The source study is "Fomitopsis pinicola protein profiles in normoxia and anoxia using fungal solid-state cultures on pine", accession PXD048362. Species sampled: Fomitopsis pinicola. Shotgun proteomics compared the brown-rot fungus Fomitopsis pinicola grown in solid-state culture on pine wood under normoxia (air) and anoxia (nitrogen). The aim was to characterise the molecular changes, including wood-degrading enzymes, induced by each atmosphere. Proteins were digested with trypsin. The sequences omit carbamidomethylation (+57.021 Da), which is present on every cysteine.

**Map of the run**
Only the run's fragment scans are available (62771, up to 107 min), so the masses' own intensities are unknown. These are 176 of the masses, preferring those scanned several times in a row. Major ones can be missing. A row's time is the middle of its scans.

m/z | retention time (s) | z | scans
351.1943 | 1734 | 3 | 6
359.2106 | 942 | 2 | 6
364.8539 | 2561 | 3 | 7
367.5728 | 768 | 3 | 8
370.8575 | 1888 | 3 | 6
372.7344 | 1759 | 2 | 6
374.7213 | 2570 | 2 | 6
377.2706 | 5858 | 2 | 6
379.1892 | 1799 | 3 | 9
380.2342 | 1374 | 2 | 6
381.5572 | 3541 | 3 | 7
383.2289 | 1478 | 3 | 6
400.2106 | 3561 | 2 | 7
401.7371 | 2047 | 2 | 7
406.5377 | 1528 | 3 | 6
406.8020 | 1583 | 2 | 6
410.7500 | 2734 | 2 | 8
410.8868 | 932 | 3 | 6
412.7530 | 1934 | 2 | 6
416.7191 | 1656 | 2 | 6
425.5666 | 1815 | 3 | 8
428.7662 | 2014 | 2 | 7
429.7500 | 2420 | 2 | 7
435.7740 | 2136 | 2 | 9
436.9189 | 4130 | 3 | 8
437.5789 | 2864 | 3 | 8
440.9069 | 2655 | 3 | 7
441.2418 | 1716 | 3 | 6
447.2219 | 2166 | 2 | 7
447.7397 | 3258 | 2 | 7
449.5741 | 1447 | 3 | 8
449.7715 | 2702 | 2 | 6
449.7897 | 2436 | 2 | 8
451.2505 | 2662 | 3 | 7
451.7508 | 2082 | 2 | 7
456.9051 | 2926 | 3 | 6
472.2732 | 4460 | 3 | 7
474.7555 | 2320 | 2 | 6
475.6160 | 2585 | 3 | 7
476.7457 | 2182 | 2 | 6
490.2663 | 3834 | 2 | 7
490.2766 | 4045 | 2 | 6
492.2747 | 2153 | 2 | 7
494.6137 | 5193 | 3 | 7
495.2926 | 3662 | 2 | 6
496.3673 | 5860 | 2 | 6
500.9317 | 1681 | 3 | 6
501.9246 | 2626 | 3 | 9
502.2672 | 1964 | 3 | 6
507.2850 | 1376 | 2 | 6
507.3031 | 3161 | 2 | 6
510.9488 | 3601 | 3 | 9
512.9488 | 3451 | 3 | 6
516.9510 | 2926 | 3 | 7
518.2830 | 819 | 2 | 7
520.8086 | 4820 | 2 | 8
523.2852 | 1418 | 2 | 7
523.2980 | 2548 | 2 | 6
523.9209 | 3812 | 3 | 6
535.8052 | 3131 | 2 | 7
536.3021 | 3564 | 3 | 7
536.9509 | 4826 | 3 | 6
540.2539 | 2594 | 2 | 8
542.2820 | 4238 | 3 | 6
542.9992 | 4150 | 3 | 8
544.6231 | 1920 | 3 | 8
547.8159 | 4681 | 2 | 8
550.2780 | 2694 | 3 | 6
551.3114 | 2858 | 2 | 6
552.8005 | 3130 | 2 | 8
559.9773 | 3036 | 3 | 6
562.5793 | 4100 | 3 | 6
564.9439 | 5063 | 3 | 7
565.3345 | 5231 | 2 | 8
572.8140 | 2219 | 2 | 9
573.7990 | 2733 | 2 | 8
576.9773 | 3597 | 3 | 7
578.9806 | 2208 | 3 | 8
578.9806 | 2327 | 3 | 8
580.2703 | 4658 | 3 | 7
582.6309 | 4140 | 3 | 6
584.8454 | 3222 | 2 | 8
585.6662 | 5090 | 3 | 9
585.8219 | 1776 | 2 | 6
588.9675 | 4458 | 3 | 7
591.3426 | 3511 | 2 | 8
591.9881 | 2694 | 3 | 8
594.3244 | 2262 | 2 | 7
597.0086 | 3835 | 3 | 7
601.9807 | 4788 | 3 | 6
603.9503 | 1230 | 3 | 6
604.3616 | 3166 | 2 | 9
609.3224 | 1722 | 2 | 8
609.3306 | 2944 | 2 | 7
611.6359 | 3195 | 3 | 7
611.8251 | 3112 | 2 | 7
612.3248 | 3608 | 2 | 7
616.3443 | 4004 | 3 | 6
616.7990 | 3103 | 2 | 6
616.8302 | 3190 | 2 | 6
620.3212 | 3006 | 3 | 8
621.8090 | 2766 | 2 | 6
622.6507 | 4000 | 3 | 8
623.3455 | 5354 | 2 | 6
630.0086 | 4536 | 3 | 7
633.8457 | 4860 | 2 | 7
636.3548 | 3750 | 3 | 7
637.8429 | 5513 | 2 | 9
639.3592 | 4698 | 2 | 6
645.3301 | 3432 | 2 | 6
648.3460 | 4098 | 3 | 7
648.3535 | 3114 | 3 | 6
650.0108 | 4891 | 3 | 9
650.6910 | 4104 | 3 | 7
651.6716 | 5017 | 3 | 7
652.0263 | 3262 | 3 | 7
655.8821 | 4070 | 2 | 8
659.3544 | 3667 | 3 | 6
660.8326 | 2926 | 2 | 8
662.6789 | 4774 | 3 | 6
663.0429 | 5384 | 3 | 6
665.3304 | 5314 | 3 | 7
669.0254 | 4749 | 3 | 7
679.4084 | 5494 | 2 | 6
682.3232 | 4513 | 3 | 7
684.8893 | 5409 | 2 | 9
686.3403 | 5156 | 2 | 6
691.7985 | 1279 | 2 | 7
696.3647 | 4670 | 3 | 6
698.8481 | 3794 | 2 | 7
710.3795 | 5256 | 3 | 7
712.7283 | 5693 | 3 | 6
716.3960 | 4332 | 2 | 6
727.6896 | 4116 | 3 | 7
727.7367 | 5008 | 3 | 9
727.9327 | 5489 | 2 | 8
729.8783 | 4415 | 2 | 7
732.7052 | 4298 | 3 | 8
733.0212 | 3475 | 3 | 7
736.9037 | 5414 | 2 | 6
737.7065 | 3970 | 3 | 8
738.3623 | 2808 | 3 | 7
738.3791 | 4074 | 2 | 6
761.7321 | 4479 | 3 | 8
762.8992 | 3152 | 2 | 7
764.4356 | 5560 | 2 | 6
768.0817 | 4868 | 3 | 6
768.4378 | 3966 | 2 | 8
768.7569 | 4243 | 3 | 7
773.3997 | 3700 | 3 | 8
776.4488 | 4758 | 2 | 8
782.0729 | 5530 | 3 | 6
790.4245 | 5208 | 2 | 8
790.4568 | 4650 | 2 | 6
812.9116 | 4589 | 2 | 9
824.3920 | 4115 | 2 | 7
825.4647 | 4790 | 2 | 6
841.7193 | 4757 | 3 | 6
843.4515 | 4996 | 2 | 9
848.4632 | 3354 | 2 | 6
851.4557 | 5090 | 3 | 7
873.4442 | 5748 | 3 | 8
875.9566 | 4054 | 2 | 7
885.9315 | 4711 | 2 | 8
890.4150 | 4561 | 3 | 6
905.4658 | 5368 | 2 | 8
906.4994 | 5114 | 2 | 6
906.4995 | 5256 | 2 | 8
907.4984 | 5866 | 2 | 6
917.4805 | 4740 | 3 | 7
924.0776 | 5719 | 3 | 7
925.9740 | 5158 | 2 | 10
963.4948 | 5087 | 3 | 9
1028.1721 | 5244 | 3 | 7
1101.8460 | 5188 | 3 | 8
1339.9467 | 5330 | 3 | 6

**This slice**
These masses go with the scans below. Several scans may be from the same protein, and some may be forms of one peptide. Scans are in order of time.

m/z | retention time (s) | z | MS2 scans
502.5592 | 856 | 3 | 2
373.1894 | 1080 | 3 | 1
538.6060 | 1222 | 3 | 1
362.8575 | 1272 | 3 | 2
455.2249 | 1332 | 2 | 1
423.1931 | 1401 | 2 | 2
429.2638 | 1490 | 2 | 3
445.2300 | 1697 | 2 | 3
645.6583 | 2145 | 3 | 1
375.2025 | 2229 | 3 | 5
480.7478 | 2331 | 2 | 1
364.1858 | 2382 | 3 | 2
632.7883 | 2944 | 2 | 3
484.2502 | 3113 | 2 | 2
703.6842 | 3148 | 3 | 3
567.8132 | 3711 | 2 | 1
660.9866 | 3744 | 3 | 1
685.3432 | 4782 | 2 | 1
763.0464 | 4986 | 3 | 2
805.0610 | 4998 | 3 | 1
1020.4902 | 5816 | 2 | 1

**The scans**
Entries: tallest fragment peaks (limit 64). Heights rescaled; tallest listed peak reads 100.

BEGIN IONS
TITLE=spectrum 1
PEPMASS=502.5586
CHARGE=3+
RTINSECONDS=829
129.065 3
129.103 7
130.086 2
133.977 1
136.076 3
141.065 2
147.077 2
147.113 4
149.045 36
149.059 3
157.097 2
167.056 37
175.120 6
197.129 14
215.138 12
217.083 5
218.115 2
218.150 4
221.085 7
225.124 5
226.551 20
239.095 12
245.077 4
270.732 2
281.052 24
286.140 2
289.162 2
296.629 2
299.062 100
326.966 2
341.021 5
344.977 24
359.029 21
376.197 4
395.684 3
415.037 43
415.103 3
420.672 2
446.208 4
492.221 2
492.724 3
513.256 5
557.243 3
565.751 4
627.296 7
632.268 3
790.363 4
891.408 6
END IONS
Interpretation: ELDEQTYNHSNR (90%)
Fragment matches: a2 at 215.138 | y5 at 627.296 | y7 at 891.408 | y1 at 175.120 | b2-18 at 225.124 | y4 at 513.256 | y6 at 790.363 | y3 at 376.197 | y7^2 at 446.208 | b9^2 at 565.751 | y6^2 at 395.684 | y10^2 at 632.268 | imm. Y at 136.076 | y2 at 289.162

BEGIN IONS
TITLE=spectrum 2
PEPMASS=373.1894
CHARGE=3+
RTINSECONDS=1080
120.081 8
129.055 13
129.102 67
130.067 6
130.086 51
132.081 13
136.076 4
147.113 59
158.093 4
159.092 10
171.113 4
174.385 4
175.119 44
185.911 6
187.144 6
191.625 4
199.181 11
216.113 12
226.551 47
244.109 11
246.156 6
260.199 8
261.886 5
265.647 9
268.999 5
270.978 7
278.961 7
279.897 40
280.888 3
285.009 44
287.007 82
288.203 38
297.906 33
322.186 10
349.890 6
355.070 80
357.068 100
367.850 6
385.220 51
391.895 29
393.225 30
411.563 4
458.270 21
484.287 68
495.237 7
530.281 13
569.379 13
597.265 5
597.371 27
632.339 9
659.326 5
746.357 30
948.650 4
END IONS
Interpretation: KGWSEHFAR (90%)
Fragment matches: y1 at 175.119 | y6 at 746.357 | y3 at 393.225 | y4 at 530.281 | imm. W at 159.092 | y4^2 at 265.647 | imm. F at 120.081 | y8^2 at 495.237 | y2 at 246.156 | y5 at 659.326 | y1-17 at 158.093

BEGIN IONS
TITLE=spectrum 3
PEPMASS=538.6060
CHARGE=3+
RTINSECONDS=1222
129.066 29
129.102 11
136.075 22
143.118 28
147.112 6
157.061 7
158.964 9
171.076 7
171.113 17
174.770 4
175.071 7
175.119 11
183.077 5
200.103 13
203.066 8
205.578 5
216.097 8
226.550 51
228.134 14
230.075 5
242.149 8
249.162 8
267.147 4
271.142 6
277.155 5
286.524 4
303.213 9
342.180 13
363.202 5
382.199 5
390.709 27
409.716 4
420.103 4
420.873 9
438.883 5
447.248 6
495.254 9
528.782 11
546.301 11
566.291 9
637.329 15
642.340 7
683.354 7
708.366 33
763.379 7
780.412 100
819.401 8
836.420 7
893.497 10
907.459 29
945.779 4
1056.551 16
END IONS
Interpretation: GASDGGIYIPHNEKR (99%)
Fragment matches: y6 at 780.412 | b2 at 129.066 | y6^2 at 390.709 | imm. Y at 136.075 | y8 at 1056.551 | int(GGI) at 228.134 | y5^2 at 342.180 | y1 at 175.119 | y8^2 at 528.782 | y4 at 546.301 | y7 at 893.497 | y2 at 303.213 | int(SD) at 203.066 | b3 at 216.097 | y11^2 at 642.340 | y5 at 683.354 | y6-17 at 763.379 | int(SD-28) at 175.071 | y7^2 at 447.248 | int(DGG) at 230.075 | y6-17^2 at 382.199 | int(IY) at 277.155
Apparently also in the isolation window: AVAQAAAGSGFK (2+), giving y1 at 147.112 | b2 at 171.113 | b3 at 242.149 | y5 at 495.254 | y6 at 566.291 | y7 at 637.329 | y8 at 708.366 | y9 at 836.420 | y10 at 907.459

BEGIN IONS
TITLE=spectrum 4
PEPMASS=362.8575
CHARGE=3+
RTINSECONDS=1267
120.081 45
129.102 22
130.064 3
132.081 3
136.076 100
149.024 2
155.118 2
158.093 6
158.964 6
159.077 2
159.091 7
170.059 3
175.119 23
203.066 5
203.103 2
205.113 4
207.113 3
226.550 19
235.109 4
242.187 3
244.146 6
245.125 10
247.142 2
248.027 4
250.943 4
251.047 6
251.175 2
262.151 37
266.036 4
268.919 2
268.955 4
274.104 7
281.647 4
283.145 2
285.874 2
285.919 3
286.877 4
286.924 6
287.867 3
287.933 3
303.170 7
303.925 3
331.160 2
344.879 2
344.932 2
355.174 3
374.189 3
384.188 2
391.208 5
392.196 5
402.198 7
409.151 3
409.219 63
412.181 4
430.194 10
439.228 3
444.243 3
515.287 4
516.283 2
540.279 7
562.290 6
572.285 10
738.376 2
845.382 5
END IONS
Interpretation: IKSDAYFSR (98%)
Fragment matches: imm. Y at 136.076 | y3 at 409.219 | imm. F at 120.081 | y2 at 262.151 | y1 at 175.119 | y2-17 at 245.125 | y4 at 572.285 | int(KSDA) at 402.198 | int(SDA) at 274.104 | y1-17 at 158.093 | int(SD) at 203.066 | y3-18 at 391.208 | y3-17 at 392.196 | y7 at 845.382 | b5 at 515.287 | y3^2 at 205.113 | int(AY) at 235.109 | int(AY-28) at 207.113 | b2 at 242.187 | b4 at 444.243 | b6-17^2 at 331.160

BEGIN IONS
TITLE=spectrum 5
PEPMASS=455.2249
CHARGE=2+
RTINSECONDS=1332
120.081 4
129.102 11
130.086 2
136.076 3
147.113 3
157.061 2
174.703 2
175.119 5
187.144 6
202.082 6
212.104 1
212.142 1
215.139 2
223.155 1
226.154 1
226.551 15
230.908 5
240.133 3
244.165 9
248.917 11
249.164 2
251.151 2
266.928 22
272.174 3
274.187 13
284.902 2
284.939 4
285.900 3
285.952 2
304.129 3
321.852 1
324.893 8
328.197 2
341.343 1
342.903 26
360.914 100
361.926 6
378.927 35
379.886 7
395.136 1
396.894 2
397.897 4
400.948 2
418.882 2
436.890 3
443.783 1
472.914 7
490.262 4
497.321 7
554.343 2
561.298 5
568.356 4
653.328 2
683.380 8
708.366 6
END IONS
Interpretation: SNFATDVR (90%)
Fragment matches: y2 at 274.187 | y6 at 708.366 | b2 at 202.082 | y1 at 175.119 | y5 at 561.298 | imm. F at 120.081 | y4 at 490.262
Apparently also in the isolation window: IRGINEIAPKPR (3+), giving y2 at 272.174 | y4 at 497.321 | b5 at 554.343 | y5 at 568.356 | b6 at 683.380

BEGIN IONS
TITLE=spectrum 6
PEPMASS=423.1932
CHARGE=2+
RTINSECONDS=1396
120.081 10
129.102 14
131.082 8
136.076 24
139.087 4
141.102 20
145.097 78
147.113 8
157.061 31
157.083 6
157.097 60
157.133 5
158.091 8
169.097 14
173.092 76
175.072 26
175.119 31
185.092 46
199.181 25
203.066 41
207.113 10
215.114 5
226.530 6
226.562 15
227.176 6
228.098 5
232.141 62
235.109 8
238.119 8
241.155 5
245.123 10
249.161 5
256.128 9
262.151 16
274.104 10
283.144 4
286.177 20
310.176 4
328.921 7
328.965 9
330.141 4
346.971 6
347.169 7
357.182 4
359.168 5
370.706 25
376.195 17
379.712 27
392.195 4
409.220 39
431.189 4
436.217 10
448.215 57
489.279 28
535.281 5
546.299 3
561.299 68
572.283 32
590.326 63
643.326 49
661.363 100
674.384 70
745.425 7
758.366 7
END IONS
Against scan 4, the neutral mass is about 241.18 Da lighter. The peaks in common include scan 4's y1, y2, y3 and y4. Moved by the same mass: scan 4's b4 to 203.066 (b2 here), b5 to 274.104 (b3 here).
Interpretation: SDAYFSR (98%)
Fragment matches: y5 at 643.326 | b2 at 203.066 | y3 at 409.220 | y4 at 572.283 | y1 at 175.119 | a2 at 175.072 | imm. Y at 136.076 | y2 at 262.151 | y2-17 at 245.123 | imm. F at 120.081 | b3 at 274.104 | y1-17 at 158.091 | y3-17 at 392.195
Apparently also in the isolation window: TALITDGR (2+), giving b2 at 173.092 | y2 at 232.141 | b3 at 286.177 | y3 at 347.169 | y4 at 448.215 | y5 at 561.299 | y6 at 674.384 | y7 at 745.425

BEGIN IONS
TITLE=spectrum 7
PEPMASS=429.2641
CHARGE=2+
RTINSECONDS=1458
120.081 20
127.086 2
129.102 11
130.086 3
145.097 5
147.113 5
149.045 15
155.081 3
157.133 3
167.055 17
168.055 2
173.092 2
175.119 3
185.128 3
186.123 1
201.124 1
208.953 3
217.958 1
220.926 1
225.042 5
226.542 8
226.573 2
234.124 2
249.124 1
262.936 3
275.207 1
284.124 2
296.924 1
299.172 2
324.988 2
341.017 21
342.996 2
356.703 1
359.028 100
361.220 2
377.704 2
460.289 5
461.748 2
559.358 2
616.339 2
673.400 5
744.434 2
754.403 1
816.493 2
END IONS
Interpretation: LANVVVSR (90%)
Fragment matches: y6 at 673.400 | y4 at 460.289 | a2 at 157.133 | b2 at 185.128 | y1 at 175.119 | y5 at 559.358 | y7 at 744.434 | b3 at 299.172 | y3 at 361.220

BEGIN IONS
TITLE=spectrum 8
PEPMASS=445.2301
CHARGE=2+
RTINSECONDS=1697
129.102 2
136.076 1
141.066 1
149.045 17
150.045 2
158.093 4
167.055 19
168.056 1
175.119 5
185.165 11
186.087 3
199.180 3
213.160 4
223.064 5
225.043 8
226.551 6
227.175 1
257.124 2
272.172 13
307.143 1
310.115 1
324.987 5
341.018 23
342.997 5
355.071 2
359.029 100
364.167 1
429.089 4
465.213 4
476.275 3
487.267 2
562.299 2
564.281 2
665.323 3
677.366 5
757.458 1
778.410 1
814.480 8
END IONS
Interpretation: NAAVFDPR (90%)
Fragment matches: y2 at 272.172 | y1 at 175.119 | a2 at 158.093 | b2 at 186.087 | b3 at 257.124

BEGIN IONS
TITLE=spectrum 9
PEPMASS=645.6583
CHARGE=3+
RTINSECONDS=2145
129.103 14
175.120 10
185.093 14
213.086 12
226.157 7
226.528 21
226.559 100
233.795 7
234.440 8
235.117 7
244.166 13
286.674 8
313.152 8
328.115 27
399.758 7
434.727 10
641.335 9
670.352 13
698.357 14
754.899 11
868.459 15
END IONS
Interpretation: DPDVLFKDHPTASGPNPK (90%)
Fragment matches: b3 at 328.115 | y9 at 868.459 | a2 at 185.093 | y1-18 at 129.103 | y13^2 at 698.357 | y2 at 244.166 | y7 at 670.352 | b2 at 213.086 | y14^2 at 754.899 | y9^2 at 434.727 | int(ASGP) at 313.152 | y2-18 at 226.157

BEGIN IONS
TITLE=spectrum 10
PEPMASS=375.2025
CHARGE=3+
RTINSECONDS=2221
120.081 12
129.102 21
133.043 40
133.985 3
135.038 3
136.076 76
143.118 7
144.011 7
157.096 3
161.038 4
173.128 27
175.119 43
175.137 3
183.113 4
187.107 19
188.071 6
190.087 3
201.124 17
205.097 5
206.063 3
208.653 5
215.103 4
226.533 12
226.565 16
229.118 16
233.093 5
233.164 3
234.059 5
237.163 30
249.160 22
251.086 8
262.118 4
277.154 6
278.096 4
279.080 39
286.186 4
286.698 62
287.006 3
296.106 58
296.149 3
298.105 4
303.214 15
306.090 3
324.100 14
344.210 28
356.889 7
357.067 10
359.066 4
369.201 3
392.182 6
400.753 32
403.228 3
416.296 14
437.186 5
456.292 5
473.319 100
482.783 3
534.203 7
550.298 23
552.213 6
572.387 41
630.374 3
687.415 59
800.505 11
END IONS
Interpretation: CYLDVGLKR (99%)
Fragment matches: y4 at 473.319 | imm. Y at 136.076 | y5^2 at 286.698 | y6 at 687.415 | a2 at 296.106 | y1 at 175.119 | y5 at 572.387 | a1 at 133.043 | y7^2 at 400.753 | y4^2 at 237.163 | y6^2 at 344.210 | int(YL-28) at 249.160 | int(VG-28) at 129.102 | int(DV-28) at 187.107 | int(LD-28) at 201.124 | int(LD) at 229.118 | y2 at 303.214 | b2 at 324.100 | y3 at 416.296 | y7 at 800.505 | b4-18 at 534.203 | b4 at 552.213 | int(YLD) at 392.182 | int(YL) at 277.154 | y4-17 at 456.292 | y3^2 at 208.653 | b3 at 437.186 | y2-17 at 286.186 | int(DV) at 215.103 | b2-18 at 306.090 | precursor-18^3 at 369.201 | int(VG) at 157.096

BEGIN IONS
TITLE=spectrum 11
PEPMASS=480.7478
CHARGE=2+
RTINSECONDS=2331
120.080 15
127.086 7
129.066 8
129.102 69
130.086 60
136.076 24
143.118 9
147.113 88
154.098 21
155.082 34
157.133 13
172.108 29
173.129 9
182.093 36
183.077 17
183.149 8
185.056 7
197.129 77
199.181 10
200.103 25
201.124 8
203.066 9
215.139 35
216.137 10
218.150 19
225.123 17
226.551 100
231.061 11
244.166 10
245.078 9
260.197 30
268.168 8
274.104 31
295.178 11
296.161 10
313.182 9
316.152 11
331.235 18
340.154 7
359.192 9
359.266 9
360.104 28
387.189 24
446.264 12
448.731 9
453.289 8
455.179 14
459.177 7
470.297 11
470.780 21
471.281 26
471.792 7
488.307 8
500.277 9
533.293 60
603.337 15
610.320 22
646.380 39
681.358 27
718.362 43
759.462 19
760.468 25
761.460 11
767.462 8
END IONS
Interpretation: ELDDEVLK (99%)
Fragment matches: y1 at 147.113 | y1-18 at 129.102 | y1-17 at 130.086 | y6 at 718.362 | a2 at 215.139 | y2 at 260.197 | int(DDE) at 360.104 | y4-17 at 471.281 | b2-18 at 225.123 | y5 at 603.337 | b4-18 at 455.179 | y4-18 at 470.297 | y3 at 359.266 | y4 at 488.307 | b3-18 at 340.154
Apparently also in the isolation window: QAILSDAIK (2+), giving b2 at 200.103 | y3 at 331.235 | y4 at 446.264 | y5 at 533.293 | y6 at 646.380 | y7 at 759.462

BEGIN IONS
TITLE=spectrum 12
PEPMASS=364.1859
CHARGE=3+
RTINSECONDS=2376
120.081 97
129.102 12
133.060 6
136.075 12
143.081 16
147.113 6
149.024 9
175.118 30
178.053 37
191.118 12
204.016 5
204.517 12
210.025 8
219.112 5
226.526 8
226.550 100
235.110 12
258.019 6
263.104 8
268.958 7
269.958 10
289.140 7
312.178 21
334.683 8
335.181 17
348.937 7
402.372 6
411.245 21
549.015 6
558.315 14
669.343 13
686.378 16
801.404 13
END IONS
Interpretation: AAFDQFVHR (99%)
Fragment matches: imm. F at 120.081 | y1 at 175.118 | y2 at 312.178 | y3 at 411.245 | y5-17^2 at 335.181 | b2 at 143.081 | y5 at 686.378 | y4 at 558.315 | y6 at 801.404 | y5-17 at 669.343 | int(FD-28) at 235.110 | int(AF-28) at 191.118 | int(FD) at 263.104 | int(AF) at 219.112

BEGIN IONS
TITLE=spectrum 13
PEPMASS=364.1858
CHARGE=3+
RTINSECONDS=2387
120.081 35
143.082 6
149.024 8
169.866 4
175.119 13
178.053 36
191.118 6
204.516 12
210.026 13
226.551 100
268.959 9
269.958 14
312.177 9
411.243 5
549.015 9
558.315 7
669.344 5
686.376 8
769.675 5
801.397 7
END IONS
The same precursor as scan 12 and at about the same time. Recurring here: scan 12's b2, y1, y2, y3, y4, y5 and y6.
Interpretation: AAFDQFVHR (99%)
Fragment matches: imm. F at 120.081 | y1 at 175.119 | y2 at 312.177 | y5 at 686.376 | y4 at 558.315 | y6 at 801.397 | b2 at 143.082 | y5-17 at 669.344 | y3 at 411.243

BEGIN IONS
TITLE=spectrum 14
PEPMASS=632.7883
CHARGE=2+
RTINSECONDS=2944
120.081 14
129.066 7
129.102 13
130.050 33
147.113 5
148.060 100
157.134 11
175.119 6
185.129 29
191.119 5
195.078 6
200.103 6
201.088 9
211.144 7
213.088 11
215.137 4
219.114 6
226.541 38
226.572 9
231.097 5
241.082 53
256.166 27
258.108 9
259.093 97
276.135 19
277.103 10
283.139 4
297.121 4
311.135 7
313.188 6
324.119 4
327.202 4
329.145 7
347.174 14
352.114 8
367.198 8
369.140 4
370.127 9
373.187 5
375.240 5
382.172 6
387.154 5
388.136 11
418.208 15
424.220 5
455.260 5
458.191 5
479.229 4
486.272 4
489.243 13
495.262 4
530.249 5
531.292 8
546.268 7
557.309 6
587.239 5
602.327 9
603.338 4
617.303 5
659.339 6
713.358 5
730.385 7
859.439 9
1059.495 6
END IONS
Interpretation: IAAFQAGAEEEE (99%)
Fragment matches: y1 at 148.060 | y2-18 at 259.093 | y1-18 at 130.050 | b2 at 185.129 | b3 at 256.166 | int(FQ) at 276.135 | int(AAFQ) at 418.208 | imm. F at 120.081 | int(AFQ) at 347.174 | y3-18 at 388.136 | a2 at 157.134 | y2 at 277.103 | int(GAE) at 258.108 | b6 at 602.327 | b9 at 859.439 | int(AE) at 201.088 | b5 at 531.292 | b8 at 730.385 | int(AGAE) at 329.145 | int(AG) at 129.066 | int(QA) at 200.103 | b7 at 659.339 | int(AF) at 219.114 | int(AF-28) at 191.119 | b8-17 at 713.358

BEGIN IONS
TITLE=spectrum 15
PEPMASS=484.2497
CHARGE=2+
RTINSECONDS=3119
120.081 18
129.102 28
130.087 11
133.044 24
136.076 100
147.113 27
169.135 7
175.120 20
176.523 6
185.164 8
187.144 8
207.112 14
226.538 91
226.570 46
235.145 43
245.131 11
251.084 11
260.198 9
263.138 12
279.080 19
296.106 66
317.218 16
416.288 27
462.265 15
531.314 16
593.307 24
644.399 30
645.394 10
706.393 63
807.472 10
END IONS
Against scan 10, this peptide measures about 156.10 Da lighter. Shifted by that mass: scan 10's y2 to 147.113 (y1 here), y3 to 260.198 (y2 here), y4 to 317.218 (y3 here), y5 to 416.288 (y4 here), y6 to 531.314 (y5 here).
Interpretation: CYLDVGLK (99%)
Fragment matches: imm. Y at 136.076 | a2 at 296.106 | y6 at 644.399 | y1-18 at 129.102 | y4 at 416.288 | y1 at 147.113 | a1 at 133.044 | y5 at 531.314 | y3 at 317.218 | y1-17 at 130.087 | y2 at 260.198

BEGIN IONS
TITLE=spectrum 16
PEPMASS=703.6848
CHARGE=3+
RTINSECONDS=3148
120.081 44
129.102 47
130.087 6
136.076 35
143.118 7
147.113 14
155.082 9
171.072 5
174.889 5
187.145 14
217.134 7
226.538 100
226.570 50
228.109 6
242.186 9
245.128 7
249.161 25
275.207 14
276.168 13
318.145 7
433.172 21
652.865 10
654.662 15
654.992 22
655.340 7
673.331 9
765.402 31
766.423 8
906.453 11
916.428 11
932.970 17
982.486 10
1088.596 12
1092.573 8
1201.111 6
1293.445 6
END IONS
Interpretation: FPGYDPESKELDDEVLKK (90%)
Fragment matches: y1-18 at 129.102 | imm. F at 120.081 | imm. Y at 136.076 | y13^2 at 765.402 | y17^3 M+1 at 654.992 | int(PGYD) at 433.172 | y16^2 at 932.970 | y17^3 at 654.662 | y1 at 147.113 | y2 at 275.207 | y9 at 1088.596 | b2 at 245.128 | a2 at 217.134 | int(PGY) at 318.145 | y1-17 at 130.087

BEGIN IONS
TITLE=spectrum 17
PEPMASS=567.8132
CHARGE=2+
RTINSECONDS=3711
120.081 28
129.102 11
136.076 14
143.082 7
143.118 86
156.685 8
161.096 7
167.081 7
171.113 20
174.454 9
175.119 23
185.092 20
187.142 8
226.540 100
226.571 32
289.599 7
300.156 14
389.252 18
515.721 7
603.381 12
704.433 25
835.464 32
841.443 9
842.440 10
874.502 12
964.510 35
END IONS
Interpretation: GIEMTTLTLR (99%)
Fragment matches: a2 at 143.118 | y8 at 964.510 | y7 at 835.464 | y6 at 704.433 | y1 at 175.119 | b2 at 171.113 | y3 at 389.252 | b3 at 300.156 | y5 at 603.381

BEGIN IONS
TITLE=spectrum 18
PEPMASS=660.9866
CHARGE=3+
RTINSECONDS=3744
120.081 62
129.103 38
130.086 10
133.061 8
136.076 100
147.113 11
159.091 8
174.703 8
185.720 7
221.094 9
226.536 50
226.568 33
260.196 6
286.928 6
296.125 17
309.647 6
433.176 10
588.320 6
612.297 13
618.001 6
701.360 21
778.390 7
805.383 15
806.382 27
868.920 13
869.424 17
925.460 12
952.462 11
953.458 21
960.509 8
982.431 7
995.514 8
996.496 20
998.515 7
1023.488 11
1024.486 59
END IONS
Relative to scan 16, the neutral mass is about 128.09 Da lighter. The peaks in common include scan 16's y1. Shifted by that mass, divided by the ion's charge: scan 16's y13^2 to 701.360 (y12^2 here), y16^2 to 868.920 (y15^2 here).
Interpretation: FPGYDPESKELDDEVLK (90%)
Fragment matches: imm. Y at 136.076 | imm. F at 120.081 | y1-18 at 129.103 | y12^2 at 701.360 | y15^2 M+1 at 869.424 | y15^2 at 868.920 | y1 at 147.113 | int(PGYD) at 433.176 | y1-17 at 130.086 | y10^2 at 588.320 | y2 at 260.196

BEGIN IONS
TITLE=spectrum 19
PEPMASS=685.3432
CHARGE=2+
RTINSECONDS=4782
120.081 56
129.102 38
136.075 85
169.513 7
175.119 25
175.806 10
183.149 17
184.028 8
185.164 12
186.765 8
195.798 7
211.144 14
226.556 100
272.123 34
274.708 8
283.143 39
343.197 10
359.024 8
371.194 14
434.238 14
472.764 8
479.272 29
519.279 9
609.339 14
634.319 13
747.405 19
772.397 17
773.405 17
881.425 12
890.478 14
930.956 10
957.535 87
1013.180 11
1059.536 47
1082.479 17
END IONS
Interpretation: FYSSLYSSFLR (85%); anything else (15%)
Fragment matches: imm. Y at 136.075 | imm. F at 120.081 | y9 at 1059.536 | a2 at 283.143 | y1 at 175.119 | b9 at 1082.479 | y6 M+1 at 773.405 | y6 at 772.397 | y7-18^2 at 434.238 | y5 at 609.339

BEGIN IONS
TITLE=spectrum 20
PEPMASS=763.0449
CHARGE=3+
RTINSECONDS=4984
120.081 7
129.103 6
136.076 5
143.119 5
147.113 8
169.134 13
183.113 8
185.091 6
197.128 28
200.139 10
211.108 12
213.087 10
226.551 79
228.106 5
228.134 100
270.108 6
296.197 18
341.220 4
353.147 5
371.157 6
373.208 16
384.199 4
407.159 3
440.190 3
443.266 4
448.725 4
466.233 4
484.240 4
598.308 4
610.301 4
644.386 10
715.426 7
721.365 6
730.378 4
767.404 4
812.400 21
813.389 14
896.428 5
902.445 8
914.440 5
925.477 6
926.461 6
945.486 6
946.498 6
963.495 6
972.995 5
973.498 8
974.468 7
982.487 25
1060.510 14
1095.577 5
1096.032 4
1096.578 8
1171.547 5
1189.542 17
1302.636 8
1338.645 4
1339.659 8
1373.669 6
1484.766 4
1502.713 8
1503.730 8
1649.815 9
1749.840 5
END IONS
Interpretation: PDGTISLTEALEDDDAPRPFK (99%)
Fragment matches: y10 at 1189.542 | y9 at 1060.510 | y5 at 644.386 | b2 at 213.087 | y1 at 147.113 | y16^2 at 902.445 | y11 at 1302.636 | y13 at 1502.713 | y6 at 715.426 | imm. F at 120.081 | a2 at 185.091 | y12 at 1373.669 | b4 at 371.157 | b3 at 270.108 | y8 at 945.486 | y1-18 at 129.103 | b9-18 at 896.428 | b4-18 at 353.147 | y10-18 at 1171.547 | b9 at 914.440 | b5 at 484.240 | b5-18 at 466.233

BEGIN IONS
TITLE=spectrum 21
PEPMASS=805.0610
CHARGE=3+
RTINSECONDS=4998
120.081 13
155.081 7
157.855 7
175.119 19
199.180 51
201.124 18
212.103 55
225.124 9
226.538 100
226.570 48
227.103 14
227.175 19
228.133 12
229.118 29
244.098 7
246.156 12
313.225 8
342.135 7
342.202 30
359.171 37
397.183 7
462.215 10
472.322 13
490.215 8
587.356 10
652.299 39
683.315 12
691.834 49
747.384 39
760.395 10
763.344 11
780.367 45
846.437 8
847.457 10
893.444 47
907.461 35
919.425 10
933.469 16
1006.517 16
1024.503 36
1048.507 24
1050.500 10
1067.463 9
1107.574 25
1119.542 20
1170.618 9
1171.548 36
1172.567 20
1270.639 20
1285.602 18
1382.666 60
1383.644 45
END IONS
Interpretation: DLILQQGGPEDQADSVCDAIIR (90%)
Fragment matches: y6 at 747.384 | b3 at 342.202 | b2 at 229.118 | y9 at 1048.507 | y10 at 1119.542 | y1 at 175.119 | a2 at 201.124 | y8 at 933.469 | y4 at 472.322 | y5 at 587.356 | y7 at 846.437
Apparently also in the isolation window: IIPNFMLQGGDFTR (2+), giving b2 at 227.175 | y7 at 780.367 | y8 at 893.444 | y10 at 1171.548 | y11 at 1285.602

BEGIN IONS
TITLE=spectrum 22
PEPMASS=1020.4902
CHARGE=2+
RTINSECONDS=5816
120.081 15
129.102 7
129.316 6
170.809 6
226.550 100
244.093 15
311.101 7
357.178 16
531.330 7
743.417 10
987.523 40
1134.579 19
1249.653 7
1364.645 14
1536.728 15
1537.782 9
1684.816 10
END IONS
Interpretation: QDLFTADDFPFPDSAVVR (90%)
Fragment matches: y9 at 987.523 | y10 at 1134.579 | b3 at 357.178 | b2 at 244.093 | imm. F at 120.081 | y14 at 1536.728 | y12 at 1364.645 | y7 at 743.417 | y5 at 531.330

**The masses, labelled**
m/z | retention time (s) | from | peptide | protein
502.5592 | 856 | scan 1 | ELDEQTYNHSNR | HD domain-containing protein (S8DXC3)
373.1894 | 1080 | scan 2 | KGWSEHFAR | HD domain-containing protein (S8DXC3)
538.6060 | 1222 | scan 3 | GASDGGIYIPHNEKR | Large ribosomal subunit protein uL18 C-terminal eukaryotes domain-containing protein (S8EHU1)
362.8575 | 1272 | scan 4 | IKSDAYFSR | Large ribosomal subunit protein uL18 C-terminal eukaryotes domain-containing protein (S8EHU1)
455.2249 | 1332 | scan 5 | SNFATDVR | HD domain-containing protein (S8DXC3)
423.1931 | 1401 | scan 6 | SDAYFSR | Large ribosomal subunit protein uL18 C-terminal eukaryotes domain-containing protein (S8EHU1)
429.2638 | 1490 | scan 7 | LANVVVSR | NAD-binding protein (S8DU23)
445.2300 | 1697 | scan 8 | NAAVFDPR | Aldehyde dehydrogenase (S8E8Q3)
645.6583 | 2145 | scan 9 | DPDVLFKDHPTASGPNPK | HD domain-containing protein (S8DXC3)
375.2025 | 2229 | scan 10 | CYLDVGLKR | Large ribosomal subunit protein uL18 C-terminal eukaryotes domain-containing protein (S8EHU1)
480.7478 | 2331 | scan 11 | ELDDEVLK | Large ribosomal subunit protein uL18 C-terminal eukaryotes domain-containing protein (S8EHU1)
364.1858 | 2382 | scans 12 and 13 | AAFDQFVHR | Aldehyde dehydrogenase (S8E8Q3)
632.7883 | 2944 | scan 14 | IAAFQAGAEEEE | Large ribosomal subunit protein uL18 C-terminal eukaryotes domain-containing protein (S8EHU1)
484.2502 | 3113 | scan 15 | CYLDVGLK | Large ribosomal subunit protein uL18 C-terminal eukaryotes domain-containing protein (S8EHU1)
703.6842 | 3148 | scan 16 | FPGYDPESKELDDEVLKK | Large ribosomal subunit protein uL18 C-terminal eukaryotes domain-containing protein (S8EHU1)
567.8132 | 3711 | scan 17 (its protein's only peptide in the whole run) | GIEMTTLTLR | Uncharacterized protein (S8E6Q8) (rests on one peptide)
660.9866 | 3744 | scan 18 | FPGYDPESKELDDEVLK | Large ribosomal subunit protein uL18 C-terminal eukaryotes domain-containing protein (S8EHU1)
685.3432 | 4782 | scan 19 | FYSSLYSSFLR | Protein DOM34 homolog (S8G023)
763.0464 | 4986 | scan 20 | PDGTISLTEALEDDDAPRPFK | Large ribosomal subunit protein uL18 C-terminal eukaryotes domain-containing protein (S8EHU1)
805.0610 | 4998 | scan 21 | DLILQQGGPEDQADSVCDAIIR | HD domain-containing protein (S8DXC3)
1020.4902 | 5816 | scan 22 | QDLFTADDFPFPDSAVVR | HD domain-containing protein (S8DXC3)

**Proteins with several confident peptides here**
- Scans 1, 2, 5, 9, 21 and 22: 6 peptides of HD domain-containing protein (FOMPIDRAFT_1128019, S8DXC3, Fomitopsis schrenkii). These scans cover residues 17-52, 61-72, 136-157, 206-214 and 242-249 of its 258 residues.
- Scans 3, 4, 6, 10, 11, 14, 15, 16, 18 and 20: 10 peptides of Large ribosomal subunit protein uL18 C-terminal eukaryotes domain-containing protein (FOMPIDRAFT_1022326, S8EHU1, Fomitopsis schrenkii). These scans cover residues 7-15, 125-154, 167-199 and 289-300 of its 300 residues.
- Scans 8, 12 and 13: 2 peptides of Aldehyde dehydrogenase (FOMPIDRAFT_1023287, S8E8Q3, Fomitopsis schrenkii). These scans cover residues 224-231 and 429-437 of its 477 residues.